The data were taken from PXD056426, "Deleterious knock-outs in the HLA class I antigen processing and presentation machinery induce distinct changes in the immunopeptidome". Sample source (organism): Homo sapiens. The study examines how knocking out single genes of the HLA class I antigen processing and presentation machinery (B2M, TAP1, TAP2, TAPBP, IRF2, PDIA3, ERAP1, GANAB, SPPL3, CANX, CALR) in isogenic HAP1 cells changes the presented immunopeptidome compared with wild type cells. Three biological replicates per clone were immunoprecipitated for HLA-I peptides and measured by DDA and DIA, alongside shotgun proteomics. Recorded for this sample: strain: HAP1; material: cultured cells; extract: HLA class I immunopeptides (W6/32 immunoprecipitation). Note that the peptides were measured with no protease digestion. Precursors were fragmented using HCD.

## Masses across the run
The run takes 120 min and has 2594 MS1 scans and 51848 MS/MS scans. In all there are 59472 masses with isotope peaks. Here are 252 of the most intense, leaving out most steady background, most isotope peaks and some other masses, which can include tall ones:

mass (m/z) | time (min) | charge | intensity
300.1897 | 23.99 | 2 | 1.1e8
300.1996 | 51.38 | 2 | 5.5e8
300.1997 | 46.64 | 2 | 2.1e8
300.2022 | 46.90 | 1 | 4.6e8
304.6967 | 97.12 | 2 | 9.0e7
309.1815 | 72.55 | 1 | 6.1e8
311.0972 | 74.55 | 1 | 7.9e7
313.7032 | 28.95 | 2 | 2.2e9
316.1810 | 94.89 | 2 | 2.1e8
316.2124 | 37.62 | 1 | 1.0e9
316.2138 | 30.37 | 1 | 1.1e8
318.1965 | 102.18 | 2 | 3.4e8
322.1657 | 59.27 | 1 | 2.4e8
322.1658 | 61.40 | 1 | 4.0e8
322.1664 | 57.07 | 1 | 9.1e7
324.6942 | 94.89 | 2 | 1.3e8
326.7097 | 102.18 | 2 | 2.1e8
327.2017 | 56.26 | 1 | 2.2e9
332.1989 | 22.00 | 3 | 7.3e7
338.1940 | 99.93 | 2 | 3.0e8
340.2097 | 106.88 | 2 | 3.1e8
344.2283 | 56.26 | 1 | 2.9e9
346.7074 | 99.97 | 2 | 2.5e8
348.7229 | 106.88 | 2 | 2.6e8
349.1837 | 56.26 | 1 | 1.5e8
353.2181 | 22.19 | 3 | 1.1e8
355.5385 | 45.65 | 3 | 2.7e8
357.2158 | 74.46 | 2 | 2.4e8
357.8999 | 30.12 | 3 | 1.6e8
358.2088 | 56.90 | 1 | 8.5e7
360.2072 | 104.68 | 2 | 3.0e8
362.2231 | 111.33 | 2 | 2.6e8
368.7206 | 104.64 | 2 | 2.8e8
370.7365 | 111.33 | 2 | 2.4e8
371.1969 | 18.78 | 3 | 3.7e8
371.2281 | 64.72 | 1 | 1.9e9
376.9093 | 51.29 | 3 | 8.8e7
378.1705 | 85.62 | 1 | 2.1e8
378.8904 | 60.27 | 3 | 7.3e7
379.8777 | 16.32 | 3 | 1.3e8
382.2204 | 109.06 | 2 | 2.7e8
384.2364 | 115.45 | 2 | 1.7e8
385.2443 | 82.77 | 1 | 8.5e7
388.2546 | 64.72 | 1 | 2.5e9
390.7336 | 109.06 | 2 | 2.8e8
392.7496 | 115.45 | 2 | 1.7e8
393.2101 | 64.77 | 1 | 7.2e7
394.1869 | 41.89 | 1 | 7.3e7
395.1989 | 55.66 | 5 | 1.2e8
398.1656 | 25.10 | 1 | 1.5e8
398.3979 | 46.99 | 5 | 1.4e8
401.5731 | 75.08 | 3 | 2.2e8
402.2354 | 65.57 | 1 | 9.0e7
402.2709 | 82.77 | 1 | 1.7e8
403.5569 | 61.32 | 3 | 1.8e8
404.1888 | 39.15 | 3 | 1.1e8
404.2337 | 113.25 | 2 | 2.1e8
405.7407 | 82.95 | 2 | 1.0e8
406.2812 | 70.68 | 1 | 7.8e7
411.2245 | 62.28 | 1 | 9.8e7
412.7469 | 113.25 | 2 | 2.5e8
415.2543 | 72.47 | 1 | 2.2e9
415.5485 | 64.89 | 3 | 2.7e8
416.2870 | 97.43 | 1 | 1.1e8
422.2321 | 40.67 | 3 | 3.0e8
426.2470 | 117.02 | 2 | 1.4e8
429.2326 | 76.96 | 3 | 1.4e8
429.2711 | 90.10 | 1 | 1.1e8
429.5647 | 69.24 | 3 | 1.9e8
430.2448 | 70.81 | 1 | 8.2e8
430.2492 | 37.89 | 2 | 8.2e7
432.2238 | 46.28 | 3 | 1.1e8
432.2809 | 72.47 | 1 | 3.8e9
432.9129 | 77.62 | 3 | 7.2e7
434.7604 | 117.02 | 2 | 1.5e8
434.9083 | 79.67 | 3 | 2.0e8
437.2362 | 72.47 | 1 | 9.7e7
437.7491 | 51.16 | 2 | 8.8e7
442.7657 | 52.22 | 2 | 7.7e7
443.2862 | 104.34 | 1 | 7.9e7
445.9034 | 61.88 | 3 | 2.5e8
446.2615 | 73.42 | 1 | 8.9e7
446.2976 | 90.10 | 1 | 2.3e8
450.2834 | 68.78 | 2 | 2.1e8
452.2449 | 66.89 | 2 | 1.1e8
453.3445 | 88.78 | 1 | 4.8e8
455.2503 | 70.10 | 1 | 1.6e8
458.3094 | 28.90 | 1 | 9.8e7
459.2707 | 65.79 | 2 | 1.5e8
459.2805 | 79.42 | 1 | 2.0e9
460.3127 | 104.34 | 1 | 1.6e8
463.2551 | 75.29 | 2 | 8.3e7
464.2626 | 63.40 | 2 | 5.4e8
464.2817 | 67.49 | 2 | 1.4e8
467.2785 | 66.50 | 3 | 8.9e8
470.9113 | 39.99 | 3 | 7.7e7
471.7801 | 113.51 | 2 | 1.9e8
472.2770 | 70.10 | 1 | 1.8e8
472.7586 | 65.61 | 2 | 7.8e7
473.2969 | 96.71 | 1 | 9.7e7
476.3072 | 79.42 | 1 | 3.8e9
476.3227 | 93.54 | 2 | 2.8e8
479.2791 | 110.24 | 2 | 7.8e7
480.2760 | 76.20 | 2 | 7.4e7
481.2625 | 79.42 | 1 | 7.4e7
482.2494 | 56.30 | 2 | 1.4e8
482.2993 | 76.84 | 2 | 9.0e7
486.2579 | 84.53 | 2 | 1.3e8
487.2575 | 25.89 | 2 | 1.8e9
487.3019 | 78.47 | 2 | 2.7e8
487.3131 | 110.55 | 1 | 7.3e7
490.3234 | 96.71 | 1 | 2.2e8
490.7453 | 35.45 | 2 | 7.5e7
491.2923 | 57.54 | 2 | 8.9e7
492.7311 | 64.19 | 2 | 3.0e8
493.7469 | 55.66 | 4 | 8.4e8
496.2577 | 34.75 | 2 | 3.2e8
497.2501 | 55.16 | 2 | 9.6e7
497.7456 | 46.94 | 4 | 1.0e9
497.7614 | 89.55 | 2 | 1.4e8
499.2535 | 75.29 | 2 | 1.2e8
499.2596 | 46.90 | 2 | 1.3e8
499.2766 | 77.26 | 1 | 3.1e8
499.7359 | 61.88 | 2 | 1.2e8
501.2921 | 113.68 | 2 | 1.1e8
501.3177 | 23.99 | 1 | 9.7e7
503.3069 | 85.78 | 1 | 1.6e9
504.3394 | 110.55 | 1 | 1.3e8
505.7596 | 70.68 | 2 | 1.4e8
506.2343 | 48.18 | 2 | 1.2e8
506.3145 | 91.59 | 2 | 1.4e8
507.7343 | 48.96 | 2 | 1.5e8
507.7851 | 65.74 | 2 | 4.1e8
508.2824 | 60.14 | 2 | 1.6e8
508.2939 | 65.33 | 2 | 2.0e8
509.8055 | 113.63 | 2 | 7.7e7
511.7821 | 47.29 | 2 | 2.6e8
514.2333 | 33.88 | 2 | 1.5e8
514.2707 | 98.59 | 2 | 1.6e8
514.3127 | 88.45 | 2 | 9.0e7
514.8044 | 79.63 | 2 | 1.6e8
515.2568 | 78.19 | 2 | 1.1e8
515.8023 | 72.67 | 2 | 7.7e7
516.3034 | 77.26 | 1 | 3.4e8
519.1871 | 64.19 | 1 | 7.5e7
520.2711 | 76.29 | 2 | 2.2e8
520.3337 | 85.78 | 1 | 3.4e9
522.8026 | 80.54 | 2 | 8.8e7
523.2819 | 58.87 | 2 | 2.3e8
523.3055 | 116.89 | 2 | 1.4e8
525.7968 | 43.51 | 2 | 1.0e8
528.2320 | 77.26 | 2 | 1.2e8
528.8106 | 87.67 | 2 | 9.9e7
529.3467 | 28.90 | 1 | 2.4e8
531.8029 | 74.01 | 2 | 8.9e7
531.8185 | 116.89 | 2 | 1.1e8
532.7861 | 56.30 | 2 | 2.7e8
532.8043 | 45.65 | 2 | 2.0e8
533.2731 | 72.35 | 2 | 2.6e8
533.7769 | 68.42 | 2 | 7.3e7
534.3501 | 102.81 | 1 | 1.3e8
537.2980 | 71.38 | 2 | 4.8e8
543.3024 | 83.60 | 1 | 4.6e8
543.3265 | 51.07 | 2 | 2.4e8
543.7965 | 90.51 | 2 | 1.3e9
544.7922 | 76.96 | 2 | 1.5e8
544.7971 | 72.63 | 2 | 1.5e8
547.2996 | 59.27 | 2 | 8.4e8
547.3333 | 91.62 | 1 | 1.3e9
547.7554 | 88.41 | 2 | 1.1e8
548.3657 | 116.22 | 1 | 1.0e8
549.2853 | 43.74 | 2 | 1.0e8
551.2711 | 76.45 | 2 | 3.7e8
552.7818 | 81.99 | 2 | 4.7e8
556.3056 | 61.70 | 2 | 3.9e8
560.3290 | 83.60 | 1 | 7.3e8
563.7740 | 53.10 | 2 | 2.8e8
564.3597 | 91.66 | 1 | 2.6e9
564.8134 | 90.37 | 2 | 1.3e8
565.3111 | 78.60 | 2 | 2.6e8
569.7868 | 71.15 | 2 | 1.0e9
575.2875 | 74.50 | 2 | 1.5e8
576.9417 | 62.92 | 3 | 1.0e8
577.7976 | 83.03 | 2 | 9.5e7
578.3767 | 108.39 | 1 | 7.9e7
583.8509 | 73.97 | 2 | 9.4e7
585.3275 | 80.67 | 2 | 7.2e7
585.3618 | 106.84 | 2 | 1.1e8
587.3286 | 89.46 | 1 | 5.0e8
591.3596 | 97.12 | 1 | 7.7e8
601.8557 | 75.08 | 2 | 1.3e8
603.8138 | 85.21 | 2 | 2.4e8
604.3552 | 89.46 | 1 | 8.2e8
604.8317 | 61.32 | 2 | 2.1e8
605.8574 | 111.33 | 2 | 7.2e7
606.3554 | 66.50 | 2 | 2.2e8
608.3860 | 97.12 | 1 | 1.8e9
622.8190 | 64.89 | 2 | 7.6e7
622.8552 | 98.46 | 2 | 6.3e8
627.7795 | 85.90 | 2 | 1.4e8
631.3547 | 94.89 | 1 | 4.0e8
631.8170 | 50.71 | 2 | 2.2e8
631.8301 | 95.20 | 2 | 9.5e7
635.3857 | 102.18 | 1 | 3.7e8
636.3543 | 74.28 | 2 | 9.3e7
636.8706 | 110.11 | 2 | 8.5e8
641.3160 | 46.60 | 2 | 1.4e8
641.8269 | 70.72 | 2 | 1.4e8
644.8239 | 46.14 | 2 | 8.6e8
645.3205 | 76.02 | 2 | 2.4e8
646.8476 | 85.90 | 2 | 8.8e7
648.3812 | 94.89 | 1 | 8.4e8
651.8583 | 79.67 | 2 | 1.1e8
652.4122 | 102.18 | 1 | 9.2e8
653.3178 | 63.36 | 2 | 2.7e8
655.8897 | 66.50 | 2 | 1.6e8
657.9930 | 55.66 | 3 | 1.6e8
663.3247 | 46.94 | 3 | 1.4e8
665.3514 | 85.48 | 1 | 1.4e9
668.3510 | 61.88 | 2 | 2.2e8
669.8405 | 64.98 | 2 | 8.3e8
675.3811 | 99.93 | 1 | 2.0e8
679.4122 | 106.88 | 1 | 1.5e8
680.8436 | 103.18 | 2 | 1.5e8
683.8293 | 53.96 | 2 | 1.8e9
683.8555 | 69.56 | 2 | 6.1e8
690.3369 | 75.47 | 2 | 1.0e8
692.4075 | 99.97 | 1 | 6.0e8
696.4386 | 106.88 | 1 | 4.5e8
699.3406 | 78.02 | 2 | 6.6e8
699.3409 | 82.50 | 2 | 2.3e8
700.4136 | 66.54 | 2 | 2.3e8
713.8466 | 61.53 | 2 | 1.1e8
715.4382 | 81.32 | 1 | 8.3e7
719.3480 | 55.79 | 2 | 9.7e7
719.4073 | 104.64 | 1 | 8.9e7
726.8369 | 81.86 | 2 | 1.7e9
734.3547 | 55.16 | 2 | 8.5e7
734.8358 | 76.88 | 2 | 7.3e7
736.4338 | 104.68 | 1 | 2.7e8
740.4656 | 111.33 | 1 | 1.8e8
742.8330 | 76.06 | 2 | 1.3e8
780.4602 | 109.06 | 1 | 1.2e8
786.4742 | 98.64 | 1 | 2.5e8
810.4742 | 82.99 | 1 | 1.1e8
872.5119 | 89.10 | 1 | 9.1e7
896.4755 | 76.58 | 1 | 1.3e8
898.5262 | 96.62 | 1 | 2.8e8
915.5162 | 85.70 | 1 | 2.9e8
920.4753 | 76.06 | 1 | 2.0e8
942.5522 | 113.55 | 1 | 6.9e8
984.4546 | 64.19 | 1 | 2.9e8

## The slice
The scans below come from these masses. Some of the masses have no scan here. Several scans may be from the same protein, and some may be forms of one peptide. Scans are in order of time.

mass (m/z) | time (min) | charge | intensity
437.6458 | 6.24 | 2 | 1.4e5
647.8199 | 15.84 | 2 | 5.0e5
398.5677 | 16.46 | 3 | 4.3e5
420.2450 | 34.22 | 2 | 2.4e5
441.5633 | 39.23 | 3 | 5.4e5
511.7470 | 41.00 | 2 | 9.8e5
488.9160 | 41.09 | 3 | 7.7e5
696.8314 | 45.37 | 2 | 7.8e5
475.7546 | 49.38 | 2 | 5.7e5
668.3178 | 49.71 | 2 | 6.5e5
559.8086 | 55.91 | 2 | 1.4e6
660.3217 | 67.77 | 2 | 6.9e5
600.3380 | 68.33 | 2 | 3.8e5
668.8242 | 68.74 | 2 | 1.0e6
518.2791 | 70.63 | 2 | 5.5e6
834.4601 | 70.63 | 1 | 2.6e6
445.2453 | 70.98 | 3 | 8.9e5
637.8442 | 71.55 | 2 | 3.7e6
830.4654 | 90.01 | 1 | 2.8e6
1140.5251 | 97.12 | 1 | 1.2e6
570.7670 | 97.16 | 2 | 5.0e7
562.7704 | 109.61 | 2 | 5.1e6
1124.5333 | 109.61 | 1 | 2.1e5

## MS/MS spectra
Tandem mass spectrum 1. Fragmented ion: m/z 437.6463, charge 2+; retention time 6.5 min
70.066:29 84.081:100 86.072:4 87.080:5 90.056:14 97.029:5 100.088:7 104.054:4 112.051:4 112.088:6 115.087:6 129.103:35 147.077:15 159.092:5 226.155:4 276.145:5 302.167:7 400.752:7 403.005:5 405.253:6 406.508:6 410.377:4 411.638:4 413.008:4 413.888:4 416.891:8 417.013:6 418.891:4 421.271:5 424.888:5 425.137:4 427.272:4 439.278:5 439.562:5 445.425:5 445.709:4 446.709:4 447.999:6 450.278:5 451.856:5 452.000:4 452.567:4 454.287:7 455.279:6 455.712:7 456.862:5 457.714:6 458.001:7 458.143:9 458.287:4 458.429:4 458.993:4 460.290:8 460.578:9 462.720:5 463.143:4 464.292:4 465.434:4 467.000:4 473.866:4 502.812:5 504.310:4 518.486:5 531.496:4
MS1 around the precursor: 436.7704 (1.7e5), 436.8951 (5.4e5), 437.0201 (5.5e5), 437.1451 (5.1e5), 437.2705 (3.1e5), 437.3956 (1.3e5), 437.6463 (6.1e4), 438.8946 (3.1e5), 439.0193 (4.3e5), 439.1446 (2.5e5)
Identified fragments: -
Assignment: unidentified

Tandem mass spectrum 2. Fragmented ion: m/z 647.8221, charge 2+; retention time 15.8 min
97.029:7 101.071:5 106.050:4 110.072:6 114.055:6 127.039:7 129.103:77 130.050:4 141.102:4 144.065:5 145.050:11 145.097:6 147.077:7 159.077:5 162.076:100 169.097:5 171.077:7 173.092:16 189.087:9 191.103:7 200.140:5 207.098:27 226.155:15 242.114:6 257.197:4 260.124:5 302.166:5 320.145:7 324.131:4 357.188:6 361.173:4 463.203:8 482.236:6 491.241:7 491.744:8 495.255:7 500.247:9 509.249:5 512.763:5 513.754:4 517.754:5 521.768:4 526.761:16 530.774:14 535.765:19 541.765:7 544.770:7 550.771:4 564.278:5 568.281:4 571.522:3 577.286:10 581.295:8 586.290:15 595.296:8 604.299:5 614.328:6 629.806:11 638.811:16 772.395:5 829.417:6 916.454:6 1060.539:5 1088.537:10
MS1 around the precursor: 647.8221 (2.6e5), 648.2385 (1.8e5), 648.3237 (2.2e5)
Identified fragments: 106.050: y1 +S | 207.098: y2 +T | 114.055: b1 +(ac)-A | 357.188: b3 +SR | 614.328: b5 +KE | 772.395: b7 +GT | 829.417: b8 +G | 916.454: b9 +S | 509.249: b10++ +T | 1088.537: b11 +A | 544.770: b11++ | 595.296: b12++ +T | 189.087: y2-H2O | 260.124: y3-H2O | 361.173: y4-H2O | 500.247: b10-H2O++ | 535.765: b11-H2O++ | 586.290: b12-H2O++ | 173.092: a2 | 1060.539: a11 | 638.811: precursor-H2O++
Assignment: (ac)-ASRKEGTGSTATS
Confidence: good
From: Eukaryotic translation initiation factor 3 subunit H (EIF3H, O15372)

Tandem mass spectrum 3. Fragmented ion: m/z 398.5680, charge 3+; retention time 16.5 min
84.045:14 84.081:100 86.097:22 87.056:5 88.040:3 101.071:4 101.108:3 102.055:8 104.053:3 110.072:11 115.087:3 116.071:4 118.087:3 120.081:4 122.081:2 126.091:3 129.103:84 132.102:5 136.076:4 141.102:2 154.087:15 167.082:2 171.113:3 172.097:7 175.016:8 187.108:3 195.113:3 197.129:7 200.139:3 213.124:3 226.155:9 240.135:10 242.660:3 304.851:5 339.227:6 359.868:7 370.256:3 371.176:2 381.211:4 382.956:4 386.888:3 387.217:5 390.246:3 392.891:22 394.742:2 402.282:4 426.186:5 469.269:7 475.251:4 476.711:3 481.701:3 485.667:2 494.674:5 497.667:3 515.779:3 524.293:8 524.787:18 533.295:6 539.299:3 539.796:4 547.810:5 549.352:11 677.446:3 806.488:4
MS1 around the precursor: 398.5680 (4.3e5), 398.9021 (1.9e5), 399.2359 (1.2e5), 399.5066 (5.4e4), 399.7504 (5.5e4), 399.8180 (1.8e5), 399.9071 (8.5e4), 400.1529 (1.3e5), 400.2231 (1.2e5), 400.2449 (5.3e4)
Identified fragments: 118.087: y1 +V | 402.282: y3 +RK | 549.352: y4 +F | 677.446: y5 +K | 339.227: y5++ | 806.488: y6 +E | 469.269: y7++ +M | 533.295: y8++ +Q | 394.742: y6-H2O++ | 524.293: y8-H2O++ | 524.787: y8-NH3++ | 240.135: b2-NH3 | 120.081: b2-H2O++ | 371.176: b3-NH3 | 101.108: a1 | 392.891: precursor-NH3+++ | 84.045: imm(E-H2O) | 84.081: imm(K-NH3) | 101.071: imm(Q) | 102.055: imm(E) | 104.053: imm(M)
Assignment: KQMEKFRKV
Confidence: firm
From: Islet cell autoantigen 1-like protein (ICA1L, Q8NDH6) (or a close relative)

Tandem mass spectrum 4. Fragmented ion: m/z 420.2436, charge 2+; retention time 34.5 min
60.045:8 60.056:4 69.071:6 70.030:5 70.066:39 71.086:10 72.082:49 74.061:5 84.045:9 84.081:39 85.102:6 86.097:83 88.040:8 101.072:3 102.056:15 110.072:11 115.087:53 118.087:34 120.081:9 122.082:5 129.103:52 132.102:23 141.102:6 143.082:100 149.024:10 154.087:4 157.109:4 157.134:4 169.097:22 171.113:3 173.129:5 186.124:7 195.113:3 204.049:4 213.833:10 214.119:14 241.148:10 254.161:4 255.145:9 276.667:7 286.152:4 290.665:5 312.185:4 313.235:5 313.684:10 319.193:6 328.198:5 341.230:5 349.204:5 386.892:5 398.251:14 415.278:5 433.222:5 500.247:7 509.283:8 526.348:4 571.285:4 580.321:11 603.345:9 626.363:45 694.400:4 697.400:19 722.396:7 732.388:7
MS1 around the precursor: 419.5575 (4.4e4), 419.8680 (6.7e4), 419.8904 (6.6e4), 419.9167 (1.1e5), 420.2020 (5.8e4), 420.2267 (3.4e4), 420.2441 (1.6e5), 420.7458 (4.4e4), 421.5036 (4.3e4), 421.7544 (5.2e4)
Identified fragments: 118.087: y1 +V | 626.363: y6 | 313.684: y6++ | 697.400: y7 +A | 349.204: y7++ | 143.082: b2 +AA | 214.119: b3 +A | 722.396: b8 | 171.113: y2-H2O | 115.087: a2 | 186.124: a3 | 694.400: a8 | 141.102: int(AP-CO) | 169.097: int(AP) | 254.161: int(PR) | 509.283: int(PRSPA) | 60.045: imm(S) | 70.066: imm(P) | 72.082: imm(V)
Assignment: AAAPRSPAV
Confidence: fair
From: Ataxin-2 (ATXN2, Q99700), if the peptide is right

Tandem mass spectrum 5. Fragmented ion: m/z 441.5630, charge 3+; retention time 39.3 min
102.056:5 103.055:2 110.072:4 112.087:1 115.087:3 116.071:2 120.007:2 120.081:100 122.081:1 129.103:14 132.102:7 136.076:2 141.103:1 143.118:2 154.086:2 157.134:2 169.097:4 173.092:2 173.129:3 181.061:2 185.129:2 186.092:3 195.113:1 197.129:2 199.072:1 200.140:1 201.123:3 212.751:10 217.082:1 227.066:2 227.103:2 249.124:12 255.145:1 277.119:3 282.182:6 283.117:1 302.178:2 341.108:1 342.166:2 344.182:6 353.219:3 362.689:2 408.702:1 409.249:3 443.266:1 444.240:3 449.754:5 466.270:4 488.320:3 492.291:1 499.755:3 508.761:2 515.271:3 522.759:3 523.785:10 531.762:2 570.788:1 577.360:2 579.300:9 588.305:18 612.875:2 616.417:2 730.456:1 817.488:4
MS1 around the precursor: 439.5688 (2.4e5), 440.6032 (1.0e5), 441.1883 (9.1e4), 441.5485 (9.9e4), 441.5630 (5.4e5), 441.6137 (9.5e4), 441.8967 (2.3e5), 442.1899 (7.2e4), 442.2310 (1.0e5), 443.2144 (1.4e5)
Identified fragments: 132.102: y1 +L | 488.320: y4 +RTV | 616.417: y5 +K | 730.456: y6 +N | 817.488: y7 +S | 409.249: y7++ | 466.270: y8++ +N | 523.785: y9++ +D | 588.305: y10++ +E | 277.119: b2 +FE | 515.271: y9-NH3++ | 579.300: y10-H2O++ | 249.124: a2 | 173.129: int(TV-CO) | 201.123: int(TV) | 102.056: imm(E) | 112.087: imm(R-NH3) | 120.081: imm(F)
Assignment: FEDNSNKRTVL
Confidence: firm
From: Dual specificity tyrosine-phosphorylation-regulated kinase 2 (DYRK2, Q92630)

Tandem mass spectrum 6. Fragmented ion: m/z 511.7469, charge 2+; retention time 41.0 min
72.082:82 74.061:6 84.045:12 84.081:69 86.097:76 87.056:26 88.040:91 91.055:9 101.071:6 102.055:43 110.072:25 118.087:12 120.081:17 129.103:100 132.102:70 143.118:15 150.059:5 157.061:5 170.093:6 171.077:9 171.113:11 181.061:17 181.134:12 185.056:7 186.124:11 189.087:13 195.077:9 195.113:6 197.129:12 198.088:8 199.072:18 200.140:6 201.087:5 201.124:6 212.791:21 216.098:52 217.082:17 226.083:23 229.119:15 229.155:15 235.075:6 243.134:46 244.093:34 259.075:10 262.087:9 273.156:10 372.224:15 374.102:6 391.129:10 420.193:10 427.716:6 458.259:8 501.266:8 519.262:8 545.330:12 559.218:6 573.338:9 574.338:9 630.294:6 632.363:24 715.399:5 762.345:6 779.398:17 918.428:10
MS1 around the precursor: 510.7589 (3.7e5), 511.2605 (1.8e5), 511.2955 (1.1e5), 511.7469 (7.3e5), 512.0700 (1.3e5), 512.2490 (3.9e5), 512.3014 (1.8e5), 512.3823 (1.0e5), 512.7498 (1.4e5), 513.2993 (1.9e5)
Identified fragments: 132.102: y1 +L | 545.330: y5 | 632.363: y6 +S | 779.398: y7 +M(ox) | 244.093: b2 +NE | 391.129: b3 +M(ox) | 762.345: b7 | 243.134: y2-H2O | 715.399: y7-CH4SO | 226.083: b2-H2O | 374.102: b3-NH3 | 87.056: a1 | 216.098: a2 | 273.156: int(SGK) | 372.224: int(SGKV) | 420.193: int(M(ox)SGK) | 72.082: imm(V) | 84.045: imm(E-H2O) | 84.081: imm(K-NH3) | 86.097: imm(L/I) | 102.055: imm(E)
Assignment: NEM(ox)SGKVEL
Confidence: firm
From: LIM and calponin homology domains-containing protein 1 (LIMCH1, Q9UPQ0)

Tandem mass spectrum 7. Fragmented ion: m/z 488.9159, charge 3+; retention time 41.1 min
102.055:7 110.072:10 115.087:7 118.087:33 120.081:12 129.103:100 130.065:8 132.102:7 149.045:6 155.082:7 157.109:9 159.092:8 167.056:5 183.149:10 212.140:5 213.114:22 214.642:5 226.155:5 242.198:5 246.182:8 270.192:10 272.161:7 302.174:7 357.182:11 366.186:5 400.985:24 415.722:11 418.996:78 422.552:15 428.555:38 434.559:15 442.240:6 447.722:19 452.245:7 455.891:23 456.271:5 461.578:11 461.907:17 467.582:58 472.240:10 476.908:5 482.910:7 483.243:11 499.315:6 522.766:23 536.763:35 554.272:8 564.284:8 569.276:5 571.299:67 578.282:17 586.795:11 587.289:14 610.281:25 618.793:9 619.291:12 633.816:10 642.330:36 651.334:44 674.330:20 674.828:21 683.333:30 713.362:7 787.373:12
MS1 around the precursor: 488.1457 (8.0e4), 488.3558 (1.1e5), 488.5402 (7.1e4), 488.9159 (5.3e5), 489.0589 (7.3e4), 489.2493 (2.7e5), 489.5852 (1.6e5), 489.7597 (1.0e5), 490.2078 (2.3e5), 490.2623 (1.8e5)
Identified fragments: 118.087: y1 +V | 246.182: y2 +K | 447.722: y7++ | 270.192: b2 +RI | 456.271: b3 +W | 571.299: b4 +D | 787.373: b6 +TD | 472.240: b7++ +R | 536.763: b8++ +E | 610.281: b9++ +M(ox) | 674.330: b10++ +K | 415.722: y7-CH4SO++ | 554.272: b4-NH3 | 242.198: a2 | 467.582: precursor-CH4SO+++ | 482.910: precursor-H2O+++ | 483.243: precursor-NH3+++ | 102.055: imm(E) | 159.092: imm(W) | 674.828: b10++ 13C
Assignment: RIWDTDREM(ox)KV
Confidence: firm
From: Regulatory-associated protein of mTOR (RPTOR, Q8N122)

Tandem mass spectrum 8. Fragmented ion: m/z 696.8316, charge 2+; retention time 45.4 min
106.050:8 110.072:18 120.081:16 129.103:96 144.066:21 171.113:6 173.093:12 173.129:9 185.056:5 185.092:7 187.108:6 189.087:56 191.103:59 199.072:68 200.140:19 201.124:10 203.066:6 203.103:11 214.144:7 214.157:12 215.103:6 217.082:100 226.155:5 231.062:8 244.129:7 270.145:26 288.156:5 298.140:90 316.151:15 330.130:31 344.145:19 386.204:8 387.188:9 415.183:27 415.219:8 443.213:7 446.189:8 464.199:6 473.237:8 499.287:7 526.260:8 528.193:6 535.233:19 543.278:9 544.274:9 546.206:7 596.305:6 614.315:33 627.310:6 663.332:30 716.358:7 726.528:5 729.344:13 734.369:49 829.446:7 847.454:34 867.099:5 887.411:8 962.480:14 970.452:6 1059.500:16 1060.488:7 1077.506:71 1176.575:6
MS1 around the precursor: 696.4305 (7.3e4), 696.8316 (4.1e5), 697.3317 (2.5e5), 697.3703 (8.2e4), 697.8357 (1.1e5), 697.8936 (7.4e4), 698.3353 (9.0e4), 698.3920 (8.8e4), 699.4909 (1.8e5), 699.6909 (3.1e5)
Identified fragments: -
Assignment: unidentified

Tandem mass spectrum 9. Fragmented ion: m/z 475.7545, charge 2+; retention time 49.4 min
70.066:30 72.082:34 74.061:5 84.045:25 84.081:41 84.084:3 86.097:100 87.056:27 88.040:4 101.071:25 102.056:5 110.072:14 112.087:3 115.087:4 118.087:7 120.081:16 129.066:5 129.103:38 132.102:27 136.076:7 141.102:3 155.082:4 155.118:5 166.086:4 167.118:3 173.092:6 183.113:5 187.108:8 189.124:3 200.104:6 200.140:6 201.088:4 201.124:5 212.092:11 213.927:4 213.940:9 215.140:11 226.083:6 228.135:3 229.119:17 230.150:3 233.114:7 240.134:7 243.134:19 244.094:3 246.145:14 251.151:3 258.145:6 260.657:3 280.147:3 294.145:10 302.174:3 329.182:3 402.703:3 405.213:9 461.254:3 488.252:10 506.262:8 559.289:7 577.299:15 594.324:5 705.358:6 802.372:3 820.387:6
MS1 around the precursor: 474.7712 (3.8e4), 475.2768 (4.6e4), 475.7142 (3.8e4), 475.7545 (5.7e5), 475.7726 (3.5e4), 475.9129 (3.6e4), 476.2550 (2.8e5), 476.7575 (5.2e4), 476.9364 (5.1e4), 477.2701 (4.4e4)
Identified fragments: 132.102: y1 +L | 246.145: y2 +N | 258.145: b2 +KE | 405.213: b3 +F | 506.262: b4 +T | 577.299: b5 +A | 705.358: b6 +Q | 228.135: y2-H2O | 229.119: y2-NH3 | 240.134: b2-H2O | 488.252: b4-H2O | 559.289: b5-H2O | 280.147: b5-H2O++ | 802.372: b7-NH3 | 230.150: a2 | 74.061: imm(T) | 84.045: imm(E-H2O) | 84.081: imm(K-NH3) | 86.097: imm(L/I) | 87.056: imm(N) | 101.071: imm(Q) | 102.056: imm(E) | 120.081: imm(F)
Assignment: KEFTAQNL
Confidence: firm
From: Eukaryotic translation initiation factor 3 subunit H (EIF3H, O15372)

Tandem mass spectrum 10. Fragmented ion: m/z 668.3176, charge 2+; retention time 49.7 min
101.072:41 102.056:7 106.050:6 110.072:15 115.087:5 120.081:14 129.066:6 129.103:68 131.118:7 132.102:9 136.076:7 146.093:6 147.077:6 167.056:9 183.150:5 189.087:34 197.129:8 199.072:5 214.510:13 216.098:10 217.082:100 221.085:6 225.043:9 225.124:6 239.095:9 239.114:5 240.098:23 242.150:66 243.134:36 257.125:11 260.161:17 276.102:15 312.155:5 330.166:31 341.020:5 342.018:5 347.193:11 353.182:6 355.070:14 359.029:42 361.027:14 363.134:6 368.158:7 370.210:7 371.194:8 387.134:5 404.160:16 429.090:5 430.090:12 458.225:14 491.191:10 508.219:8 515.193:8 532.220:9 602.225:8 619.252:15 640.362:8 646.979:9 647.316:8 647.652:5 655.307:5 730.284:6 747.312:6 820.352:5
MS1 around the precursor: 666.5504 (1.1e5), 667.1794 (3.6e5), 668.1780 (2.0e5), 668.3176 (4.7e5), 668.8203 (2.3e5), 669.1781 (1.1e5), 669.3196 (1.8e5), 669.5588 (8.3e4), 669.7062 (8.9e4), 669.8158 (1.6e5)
Identified fragments: 132.102: y1 +L | 260.161: y2 +Q | 217.082: b2 +SE | 330.166: b3 +L | 458.225: b4 +Q | 820.352: b7 +SQM(ox) | 242.150: y2-H2O | 243.134: y2-NH3 | 370.210: y3-H2O | 371.194: y3-NH3 | 199.072: b2-H2O | 312.155: b3-H2O | 655.307: b6-H2O | 189.087: a2 | 363.134: int(SQM(ox)) | 404.160: int(QM(ox)Q) | 491.191: int(QSQM(ox)) | 532.220: int(QM(ox)QQ) | 101.072: imm(Q) | 102.056: imm(E)
Assignment: SELQSQM(ox)QQQL
Confidence: firm
From: Ubiquilin-2 (UBQLN2, Q9UHD9)

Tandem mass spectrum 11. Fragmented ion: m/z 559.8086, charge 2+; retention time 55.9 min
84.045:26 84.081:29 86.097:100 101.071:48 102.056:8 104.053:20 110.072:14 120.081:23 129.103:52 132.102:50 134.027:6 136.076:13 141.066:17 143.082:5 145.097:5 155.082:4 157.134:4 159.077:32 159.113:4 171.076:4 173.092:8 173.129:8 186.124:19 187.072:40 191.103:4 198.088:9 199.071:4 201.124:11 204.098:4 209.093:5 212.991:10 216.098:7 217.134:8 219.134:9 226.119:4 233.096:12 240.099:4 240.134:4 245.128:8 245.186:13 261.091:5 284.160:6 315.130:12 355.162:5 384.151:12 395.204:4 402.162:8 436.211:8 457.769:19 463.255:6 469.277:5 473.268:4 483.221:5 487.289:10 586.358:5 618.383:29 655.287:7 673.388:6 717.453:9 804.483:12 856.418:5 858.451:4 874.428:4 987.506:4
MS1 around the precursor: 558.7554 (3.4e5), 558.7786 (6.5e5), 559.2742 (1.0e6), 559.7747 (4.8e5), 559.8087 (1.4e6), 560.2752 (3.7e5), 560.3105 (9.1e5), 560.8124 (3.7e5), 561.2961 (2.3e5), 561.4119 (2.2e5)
Identified fragments: 132.102: y1 +I | 245.186: y2 +L | 618.383: y6 | 717.453: y7 +V | 804.483: y8 +S | 187.072: b2 +GE | 315.130: b3 +Q | 402.162: b4 +S | 874.428: b9 | 987.506: b10 +L | 457.769: y9-H2O++ | 384.151: b4-H2O | 483.221: b5-H2O | 856.418: b9-H2O | 159.077: a2 | 173.129: int(SL-CO) | 186.124: int(GK) | 198.088: int(QS-H2O) | 201.124: int(SL) | 216.098: int(QS) | 84.045: imm(E-H2O) | 84.081: imm(K-NH3) | 86.097: imm(L/I) | 101.071: imm(Q) | 102.056: imm(E)
Assignment: GEQSVGKTSLI
Confidence: tentative
Other candidates: GEQSVGKTSII [speculative]
The sequence fits with Ile and with Leu.
From: Ras-related protein Rab-6A (RAB6A, P20340) (or a close relative)

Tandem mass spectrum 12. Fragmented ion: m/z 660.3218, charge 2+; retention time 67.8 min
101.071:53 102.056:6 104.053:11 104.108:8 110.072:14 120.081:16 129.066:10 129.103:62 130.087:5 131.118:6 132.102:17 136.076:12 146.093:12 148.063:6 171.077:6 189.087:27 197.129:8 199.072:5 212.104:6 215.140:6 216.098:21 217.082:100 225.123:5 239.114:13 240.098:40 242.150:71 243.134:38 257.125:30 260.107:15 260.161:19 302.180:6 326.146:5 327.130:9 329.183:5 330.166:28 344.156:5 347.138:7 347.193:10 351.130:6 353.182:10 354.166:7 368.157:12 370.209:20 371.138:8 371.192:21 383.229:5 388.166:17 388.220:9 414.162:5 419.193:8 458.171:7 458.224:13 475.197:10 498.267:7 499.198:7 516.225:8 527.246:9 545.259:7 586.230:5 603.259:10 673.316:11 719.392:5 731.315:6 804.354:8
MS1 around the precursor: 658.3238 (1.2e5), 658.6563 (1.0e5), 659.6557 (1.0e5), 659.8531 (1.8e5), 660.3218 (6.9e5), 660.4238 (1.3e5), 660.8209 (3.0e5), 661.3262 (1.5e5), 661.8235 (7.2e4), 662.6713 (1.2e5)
Against scan 10, this peptide measures about 15.99 Da lighter. Recurring here: that scan's b2, b3, b4, y1 and y2. Moved by the same mass: that scan's b7 to 804.354.
Identified fragments: 132.102: y1 +L | 260.161: y2 +Q | 388.220: y3 +Q | 217.082: b2 +SE | 330.166: b3 +L | 458.224: b4 +Q | 545.259: b5 +S | 673.316: b6 +Q | 804.354: b7 +M | 242.150: y2-H2O | 243.134: y2-NH3 | 370.209: y3-H2O | 371.192: y3-NH3 | 498.267: y4-H2O | 199.072: b2-H2O | 527.246: b5-H2O | 189.087: a2 | 326.146: int(QSQ-H2O) | 329.183: int(LQS) | 344.156: int(QSQ) | 347.138: int(SQM) | 388.166: int(QMQ) | 475.197: int(QSQM) | 516.225: int(QMQQ) | 101.071: imm(Q) | 102.056: imm(E) | 104.053: imm(M)
Assignment: SELQSQMQQQL
Confidence: firm
From: Ubiquilin-2 (UBQLN2, Q9UHD9)

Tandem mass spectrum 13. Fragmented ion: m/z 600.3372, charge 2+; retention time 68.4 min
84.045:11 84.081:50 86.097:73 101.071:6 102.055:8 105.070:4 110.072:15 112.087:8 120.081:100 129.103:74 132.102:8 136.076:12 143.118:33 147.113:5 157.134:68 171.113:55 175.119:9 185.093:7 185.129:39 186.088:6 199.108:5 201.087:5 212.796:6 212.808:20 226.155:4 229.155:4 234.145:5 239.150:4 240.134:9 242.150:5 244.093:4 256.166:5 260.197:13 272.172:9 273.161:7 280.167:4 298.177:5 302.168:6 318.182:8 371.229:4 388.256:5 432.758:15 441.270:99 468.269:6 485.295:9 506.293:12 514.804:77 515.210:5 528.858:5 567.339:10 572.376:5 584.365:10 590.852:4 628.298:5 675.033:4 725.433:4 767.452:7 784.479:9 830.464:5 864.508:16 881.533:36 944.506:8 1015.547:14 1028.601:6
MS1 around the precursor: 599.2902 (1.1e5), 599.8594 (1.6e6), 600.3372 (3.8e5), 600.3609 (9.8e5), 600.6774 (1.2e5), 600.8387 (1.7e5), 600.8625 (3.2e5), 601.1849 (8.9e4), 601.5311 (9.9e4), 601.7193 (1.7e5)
Identified fragments: 132.102: y1 +I | 260.197: y2 +K | 388.256: y3 +Q | 572.376: y5 +AL | 830.464: y7 +EE | 944.506: y8 +N | 1015.547: y9 +A | 185.129: b2 +AL | 256.166: b3 +A | 628.298: b6 +NEE | 371.229: y3-NH3 | 157.134: a2 | 84.045: imm(E-H2O) | 84.081: imm(K-NH3) | 86.097: imm(L/I) | 101.071: imm(Q) | 102.055: imm(E)
Assignment: ALANEEALQKI
Confidence: firm
From: Mitochondrial fission regulator 1 (MTFR1, Q15390)

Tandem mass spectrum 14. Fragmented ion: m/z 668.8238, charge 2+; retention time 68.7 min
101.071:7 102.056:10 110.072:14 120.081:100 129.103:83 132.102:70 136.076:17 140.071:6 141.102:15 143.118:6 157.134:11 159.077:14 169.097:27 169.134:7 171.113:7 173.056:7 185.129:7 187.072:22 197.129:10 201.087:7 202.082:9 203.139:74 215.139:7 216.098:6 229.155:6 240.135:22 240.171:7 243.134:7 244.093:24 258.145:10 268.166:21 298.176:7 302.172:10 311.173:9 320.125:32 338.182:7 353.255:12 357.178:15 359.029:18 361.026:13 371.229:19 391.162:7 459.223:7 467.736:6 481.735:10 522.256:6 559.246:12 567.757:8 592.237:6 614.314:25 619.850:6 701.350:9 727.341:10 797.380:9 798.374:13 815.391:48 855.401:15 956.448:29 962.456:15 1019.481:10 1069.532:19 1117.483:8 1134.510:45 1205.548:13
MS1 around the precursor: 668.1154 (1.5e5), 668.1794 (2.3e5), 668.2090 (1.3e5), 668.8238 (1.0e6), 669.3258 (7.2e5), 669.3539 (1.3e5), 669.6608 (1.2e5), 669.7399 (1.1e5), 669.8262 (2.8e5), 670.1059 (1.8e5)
Identified fragments: 132.102: y1 +L | 203.139: y2 +A | 522.256: y5 +FGD | 258.145: b2 +KE | 371.229: b3 +L | 614.314: b6 +GGE | 701.350: b7 +S | 815.391: b8 +N | 962.456: b9 +F | 481.735: b9++ | 1019.481: b10 +G | 1134.510: b11 +D | 567.757: b11++ | 1205.548: b12 +A | 185.129: y2-H2O | 357.178: y4-H2O | 240.135: b2-H2O | 797.380: b8-H2O | 1117.483: b11-NH3 | 559.246: b11-NH3++ | 143.118: int(LG-CO) | 159.077: int(GE-CO) | 171.113: int(LG) | 173.056: int(GD) | 187.072: int(GE) | 202.082: int(SN) | 215.139: int(EL-CO) | 243.134: int(EL) | 244.093: int(GGE) | 320.125: int(FGD) | 391.162: int(FGDA) | 102.056: imm(E) | 120.081: imm(F)
Assignment: KELGGESNFGDAL
Confidence: firm
From: Endophilin-A2 (SH3GL1, Q99961)

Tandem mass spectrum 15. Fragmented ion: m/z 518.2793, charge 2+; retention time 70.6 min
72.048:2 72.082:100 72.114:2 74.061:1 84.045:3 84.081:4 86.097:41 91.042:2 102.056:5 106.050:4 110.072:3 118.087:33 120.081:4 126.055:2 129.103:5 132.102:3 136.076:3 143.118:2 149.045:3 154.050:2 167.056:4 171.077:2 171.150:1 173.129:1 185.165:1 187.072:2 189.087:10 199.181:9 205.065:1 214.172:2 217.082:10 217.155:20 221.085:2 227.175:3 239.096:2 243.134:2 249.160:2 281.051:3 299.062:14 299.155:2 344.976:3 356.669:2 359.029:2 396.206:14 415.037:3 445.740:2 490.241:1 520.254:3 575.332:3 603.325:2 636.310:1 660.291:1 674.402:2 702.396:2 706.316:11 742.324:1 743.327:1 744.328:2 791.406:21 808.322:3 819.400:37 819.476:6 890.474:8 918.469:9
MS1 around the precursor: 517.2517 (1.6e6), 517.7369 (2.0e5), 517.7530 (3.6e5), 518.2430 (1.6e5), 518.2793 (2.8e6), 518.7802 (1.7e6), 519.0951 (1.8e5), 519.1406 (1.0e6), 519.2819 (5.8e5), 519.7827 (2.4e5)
Identified fragments: 118.087: y1 +V | 217.155: y2 +V | 819.476: y7 | 217.082: b2 +SE | 520.254: b4 +FR | 706.316: b6 +EG | 819.400: b7 +I | 918.469: b8 +V | 189.087: a2 | 791.406: a7 | 890.474: a8 | 187.072: int(EG) | 490.241: int(FREG) | 72.082: imm(V) | 84.045: imm(E-H2O) | 86.097: imm(L/I) | 102.056: imm(E) | 120.081: imm(F)
Assignment: SEFREGIVV
Confidence: firm
From: 28S rRNA (uridine-N(3))-methyltransferase (SPOUT1, Q5T280)

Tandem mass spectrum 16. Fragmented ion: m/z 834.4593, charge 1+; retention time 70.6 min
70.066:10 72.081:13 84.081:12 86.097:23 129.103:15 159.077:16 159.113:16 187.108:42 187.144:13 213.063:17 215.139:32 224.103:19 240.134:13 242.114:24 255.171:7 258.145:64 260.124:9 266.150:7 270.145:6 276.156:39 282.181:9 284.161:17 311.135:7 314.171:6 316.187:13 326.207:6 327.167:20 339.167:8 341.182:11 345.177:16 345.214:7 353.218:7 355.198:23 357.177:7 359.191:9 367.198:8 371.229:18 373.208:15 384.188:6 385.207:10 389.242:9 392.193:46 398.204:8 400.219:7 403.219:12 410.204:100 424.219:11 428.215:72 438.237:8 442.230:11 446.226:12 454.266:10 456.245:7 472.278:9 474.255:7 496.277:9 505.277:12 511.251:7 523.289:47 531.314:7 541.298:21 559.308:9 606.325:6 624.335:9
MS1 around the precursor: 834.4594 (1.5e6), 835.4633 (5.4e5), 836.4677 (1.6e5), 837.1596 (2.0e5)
Identified fragments: 276.156: y3 +TGV | 389.242: y4 +I | 187.108: b2 +SV | 258.145: b3 +A | 345.177: b4 +S | 446.226: b5 +T | 559.308: b6 +I | 371.229: y4-H2O | 472.278: y5-H2O | 327.167: b4-H2O | 428.215: b5-H2O | 541.298: b6-H2O | 159.113: a2 | 531.314: a6 | 242.114: int(AST-H2O) | 260.124: int(AST) | 316.187: int(TIT) | 359.191: int(VAST) | 373.208: int(ASTI) | 403.219: int(STIT) | 72.081: imm(V) | 86.097: imm(L/I)
Assignment: SVASTITGV
Confidence: firm
From: Perilipin-2 (PLIN2, Q99541)

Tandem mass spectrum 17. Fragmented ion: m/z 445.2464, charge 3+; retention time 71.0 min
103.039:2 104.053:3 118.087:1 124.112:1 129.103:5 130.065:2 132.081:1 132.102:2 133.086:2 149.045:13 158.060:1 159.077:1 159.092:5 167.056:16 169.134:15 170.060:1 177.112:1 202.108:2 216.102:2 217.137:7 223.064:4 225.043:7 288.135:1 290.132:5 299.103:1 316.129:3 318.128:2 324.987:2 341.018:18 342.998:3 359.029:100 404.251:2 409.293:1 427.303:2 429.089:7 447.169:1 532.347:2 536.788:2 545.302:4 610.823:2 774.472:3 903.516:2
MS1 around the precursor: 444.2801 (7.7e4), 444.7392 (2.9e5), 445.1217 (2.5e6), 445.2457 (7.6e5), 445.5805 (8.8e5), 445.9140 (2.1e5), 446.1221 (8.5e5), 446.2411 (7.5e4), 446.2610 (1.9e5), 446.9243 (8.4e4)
Identified fragments: 118.087: y1 +V | 404.251: y4 +KSA | 532.347: y5 +K | 774.472: y7 +LE | 903.516: y8 +E | 545.302: y9++ +W | 610.823: y10++ +M | 536.788: y9-NH3++ | 217.137: a2 | 104.053: imm(M) | 159.092: imm(W)
Assignment: LMWELEKKSAV
Confidence: good
From: Eukaryotic translation initiation factor 3 subunit H (EIF3H, O15372)

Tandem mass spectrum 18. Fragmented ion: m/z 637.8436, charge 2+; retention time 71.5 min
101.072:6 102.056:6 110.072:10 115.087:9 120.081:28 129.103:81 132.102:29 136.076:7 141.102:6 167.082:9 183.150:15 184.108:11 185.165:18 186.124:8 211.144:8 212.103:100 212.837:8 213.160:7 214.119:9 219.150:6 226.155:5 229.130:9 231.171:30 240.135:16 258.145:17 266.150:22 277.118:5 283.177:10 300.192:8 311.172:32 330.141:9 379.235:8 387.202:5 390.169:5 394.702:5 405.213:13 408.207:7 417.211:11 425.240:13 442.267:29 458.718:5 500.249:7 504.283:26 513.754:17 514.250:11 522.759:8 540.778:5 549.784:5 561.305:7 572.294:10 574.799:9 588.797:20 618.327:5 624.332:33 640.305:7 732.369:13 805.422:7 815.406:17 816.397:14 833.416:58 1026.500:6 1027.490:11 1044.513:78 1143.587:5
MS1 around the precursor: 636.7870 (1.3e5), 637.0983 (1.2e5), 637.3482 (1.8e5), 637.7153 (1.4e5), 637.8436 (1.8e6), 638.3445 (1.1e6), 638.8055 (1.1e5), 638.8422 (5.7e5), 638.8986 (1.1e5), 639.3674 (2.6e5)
Identified fragments: 132.102: y1 +L | 231.171: y2 +V | 442.267: y4 +PN | 258.145: b2 +KE | 405.213: b3 +F | 504.283: b4 +V | 561.305: b5 +G | 618.327: b6 +G | 732.369: b7 +N | 833.416: b8 +T | 417.211: b8++ | 1044.513: b10 +PN | 522.759: b10++ | 1143.587: b11 +V | 572.294: b11++ | 213.160: y2-H2O | 425.240: y4-NH3 | 240.135: b2-H2O | 387.202: b3-H2O | 815.406: b8-H2O | 816.397: b8-NH3 | 408.207: b8-H2O++ | 1026.500: b10-H2O | 1027.490: b10-NH3 | 513.754: b10-H2O++ | 514.250: b10-NH3++ | 805.422: a8 | 184.108: int(PN-CO) | 186.124: int(NV-CO) | 212.103: int(PN) | 214.119: int(NV) | 277.118: int(EF) | 311.172: int(PNV) | 330.141: int(GGNT) | 102.056: imm(E) | 120.081: imm(F)
Assignment: KEFVGGNTPNVL
Confidence: firm
From: Apolipoprotein L2 (APOL2, Q9BQE5)

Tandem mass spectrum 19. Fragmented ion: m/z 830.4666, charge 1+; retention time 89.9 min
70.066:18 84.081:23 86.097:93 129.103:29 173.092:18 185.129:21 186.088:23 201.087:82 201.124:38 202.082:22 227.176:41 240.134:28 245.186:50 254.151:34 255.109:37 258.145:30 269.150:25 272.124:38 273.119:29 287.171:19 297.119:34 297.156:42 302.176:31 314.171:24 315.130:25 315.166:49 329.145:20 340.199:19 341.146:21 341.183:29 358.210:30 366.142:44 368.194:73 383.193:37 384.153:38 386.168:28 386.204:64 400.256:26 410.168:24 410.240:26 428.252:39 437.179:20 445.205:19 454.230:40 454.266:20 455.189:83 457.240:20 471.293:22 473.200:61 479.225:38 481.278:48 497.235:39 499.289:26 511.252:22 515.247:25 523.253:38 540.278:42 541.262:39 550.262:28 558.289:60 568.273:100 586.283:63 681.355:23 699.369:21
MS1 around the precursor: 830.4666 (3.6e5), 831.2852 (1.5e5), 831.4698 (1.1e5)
Identified fragments: 245.186: y2 +IL | 258.145: b2 +EK | 386.204: b3 +Q | 515.247: b4 +E | 586.283: b5 +A | 699.369: b6 +I | 227.176: y2-H2O | 497.235: b4-H2O | 568.273: b5-H2O | 681.355: b6-H2O | 358.210: a3 | 558.289: a5 | 314.171: int(EAI) | 329.145: int(QEA) | 457.240: int(KQEA) | 84.081: imm(K-NH3) | 86.097: imm(L/I)
Assignment: EKQEAIL
Confidence: fair
Other candidates: AEAGGSLLL [speculative]
More than one peptide fits the precursor and some of the fragments.

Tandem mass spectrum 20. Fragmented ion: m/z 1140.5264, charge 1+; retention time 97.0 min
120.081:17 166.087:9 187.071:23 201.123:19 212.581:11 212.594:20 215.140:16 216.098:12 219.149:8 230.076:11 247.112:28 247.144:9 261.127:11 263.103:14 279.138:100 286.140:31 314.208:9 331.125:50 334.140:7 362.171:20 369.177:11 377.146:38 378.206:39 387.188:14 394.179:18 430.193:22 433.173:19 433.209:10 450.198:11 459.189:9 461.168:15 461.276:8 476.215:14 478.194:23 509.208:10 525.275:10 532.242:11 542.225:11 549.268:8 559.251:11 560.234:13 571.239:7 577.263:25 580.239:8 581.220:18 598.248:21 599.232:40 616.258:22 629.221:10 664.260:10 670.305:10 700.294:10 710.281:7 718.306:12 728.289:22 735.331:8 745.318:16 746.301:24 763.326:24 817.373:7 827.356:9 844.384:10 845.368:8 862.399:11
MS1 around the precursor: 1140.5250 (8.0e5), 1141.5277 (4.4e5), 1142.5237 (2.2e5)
Identified fragments: 279.138: y2 +M(ox)L | 378.206: y3 +V | 525.275: y4 +F | 187.071: b2 +GE | 286.140: b3 +V | 387.188: b4 +T | 616.258: b6 +ND | 763.326: b7 +F | 862.399: b8 +V | 215.140: y2-CH4SO | 261.127: y2-H2O | 314.208: y3-CH4SO | 461.276: y4-CH4SO | 598.248: b6-H2O | 599.232: b6-NH3 | 745.318: b7-H2O | 746.301: b7-NH3 | 844.384: b8-H2O | 845.368: b8-NH3 | 735.331: a7 | 331.125: int(TND) | 362.171: int(DFV) | 377.146: int(NDF) | 394.179: int(FVM(ox)) | 430.193: int(VTND) | 476.215: int(NDFV) | 478.194: int(TNDF) | 509.208: int(DFVM(ox)) | 120.081: imm(F)
Assignment: GEVTNDFVM(ox)L
Confidence: firm
From: Large ribosomal subunit protein uL3 (RPL3, P39023)

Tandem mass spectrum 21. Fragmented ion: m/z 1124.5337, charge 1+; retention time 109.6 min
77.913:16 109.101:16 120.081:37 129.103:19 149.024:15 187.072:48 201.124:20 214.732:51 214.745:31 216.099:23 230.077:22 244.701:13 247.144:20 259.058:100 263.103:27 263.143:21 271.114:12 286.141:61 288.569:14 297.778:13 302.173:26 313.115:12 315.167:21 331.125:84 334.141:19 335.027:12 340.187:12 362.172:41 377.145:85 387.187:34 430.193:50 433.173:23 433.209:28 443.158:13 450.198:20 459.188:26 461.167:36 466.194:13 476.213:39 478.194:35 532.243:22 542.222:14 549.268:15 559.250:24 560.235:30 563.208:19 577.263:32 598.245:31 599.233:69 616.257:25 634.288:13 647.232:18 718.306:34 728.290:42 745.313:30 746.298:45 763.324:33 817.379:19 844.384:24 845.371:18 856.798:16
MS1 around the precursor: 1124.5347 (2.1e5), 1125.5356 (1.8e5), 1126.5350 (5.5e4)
Compared with scan 20, this peptide measures about 15.99 Da lighter. Recurring here: that scan's b2, b3, b4, b6 and b7. Moved by the same mass: that scan's y2 to 263.143.
Identified fragments: 263.143: y2 +ML | 187.072: b2 +GE | 286.141: b3 +V | 387.187: b4 +T | 616.257: b6 +ND | 763.324: b7 +F | 598.245: b6-H2O | 599.233: b6-NH3 | 745.313: b7-H2O | 746.298: b7-NH3 | 844.384: b8-H2O | 845.371: b8-NH3 | 313.115: int(TND-H2O) | 315.167: int(VTN) | 331.125: int(TND) | 362.172: int(DFV) | 377.145: int(NDF) | 430.193: int(VTND) | 476.213: int(NDFV) | 478.194: int(TNDF) | 120.081: imm(F)
Assignment: GEVTNDFVML
Confidence: firm
From: Large ribosomal subunit protein uL3 (RPL3, P39023)

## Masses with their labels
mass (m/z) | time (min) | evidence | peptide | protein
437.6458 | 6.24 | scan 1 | not assigned | -
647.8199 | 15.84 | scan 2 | (ac)-ASRKEGTGSTATS | EIF3H
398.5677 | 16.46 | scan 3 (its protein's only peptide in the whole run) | KQMEKFRKV | ICA1L (or a close relative) (rests on one peptide)
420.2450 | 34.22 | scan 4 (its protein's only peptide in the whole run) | AAAPRSPAV (uncertain) | ATXN2, if the peptide is right (rests on one peptide)
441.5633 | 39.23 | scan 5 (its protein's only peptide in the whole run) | FEDNSNKRTVL | DYRK2 (rests on one peptide)
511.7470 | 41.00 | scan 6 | NEM(ox)SGKVEL | LIMCH1
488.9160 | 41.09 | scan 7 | RIWDTDREM(ox)KV | RPTOR
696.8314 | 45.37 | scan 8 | not assigned | -
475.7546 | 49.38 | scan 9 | KEFTAQNL | EIF3H
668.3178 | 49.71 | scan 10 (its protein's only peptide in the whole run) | SELQSQM(ox)QQQL | UBQLN2 (rests on one peptide)
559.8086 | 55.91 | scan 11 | GEQSVGKTSLI (I or L uncertain) | RAB6A (or a close relative)
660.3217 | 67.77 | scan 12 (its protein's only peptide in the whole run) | SELQSQMQQQL | UBQLN2 (rests on one peptide)
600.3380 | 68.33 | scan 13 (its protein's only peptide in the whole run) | ALANEEALQKI | MTFR1 (rests on one peptide)
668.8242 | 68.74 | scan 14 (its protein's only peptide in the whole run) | KELGGESNFGDAL | SH3GL1 (rests on one peptide)
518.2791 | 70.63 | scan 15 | SEFREGIVV | SPOUT1
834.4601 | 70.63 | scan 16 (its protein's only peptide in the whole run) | SVASTITGV | PLIN2 (rests on one peptide)
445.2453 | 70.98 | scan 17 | LMWELEKKSAV | EIF3H
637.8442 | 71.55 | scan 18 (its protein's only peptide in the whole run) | KEFVGGNTPNVL | APOL2 (rests on one peptide)
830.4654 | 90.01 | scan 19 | EKQEAIL (uncertain) | -
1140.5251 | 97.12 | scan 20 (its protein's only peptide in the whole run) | GEVTNDFVM(ox)L | RPL3 (rests on one peptide)
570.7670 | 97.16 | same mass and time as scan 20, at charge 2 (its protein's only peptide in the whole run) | GEVTNDFVM(ox)L | RPL3 (rests on one peptide)
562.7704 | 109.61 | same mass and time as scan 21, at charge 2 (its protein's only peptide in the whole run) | GEVTNDFVML | RPL3 (rests on one peptide)
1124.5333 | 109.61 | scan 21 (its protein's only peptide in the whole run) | GEVTNDFVML | RPL3 (rests on one peptide)

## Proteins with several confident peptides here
- Scans 2, 9 and 17: 3 peptides of Eukaryotic translation initiation factor 3 subunit H (EIF3H, O15372). These scans cover residues 2-14, 214-224 and 331-338 of its 352 residues.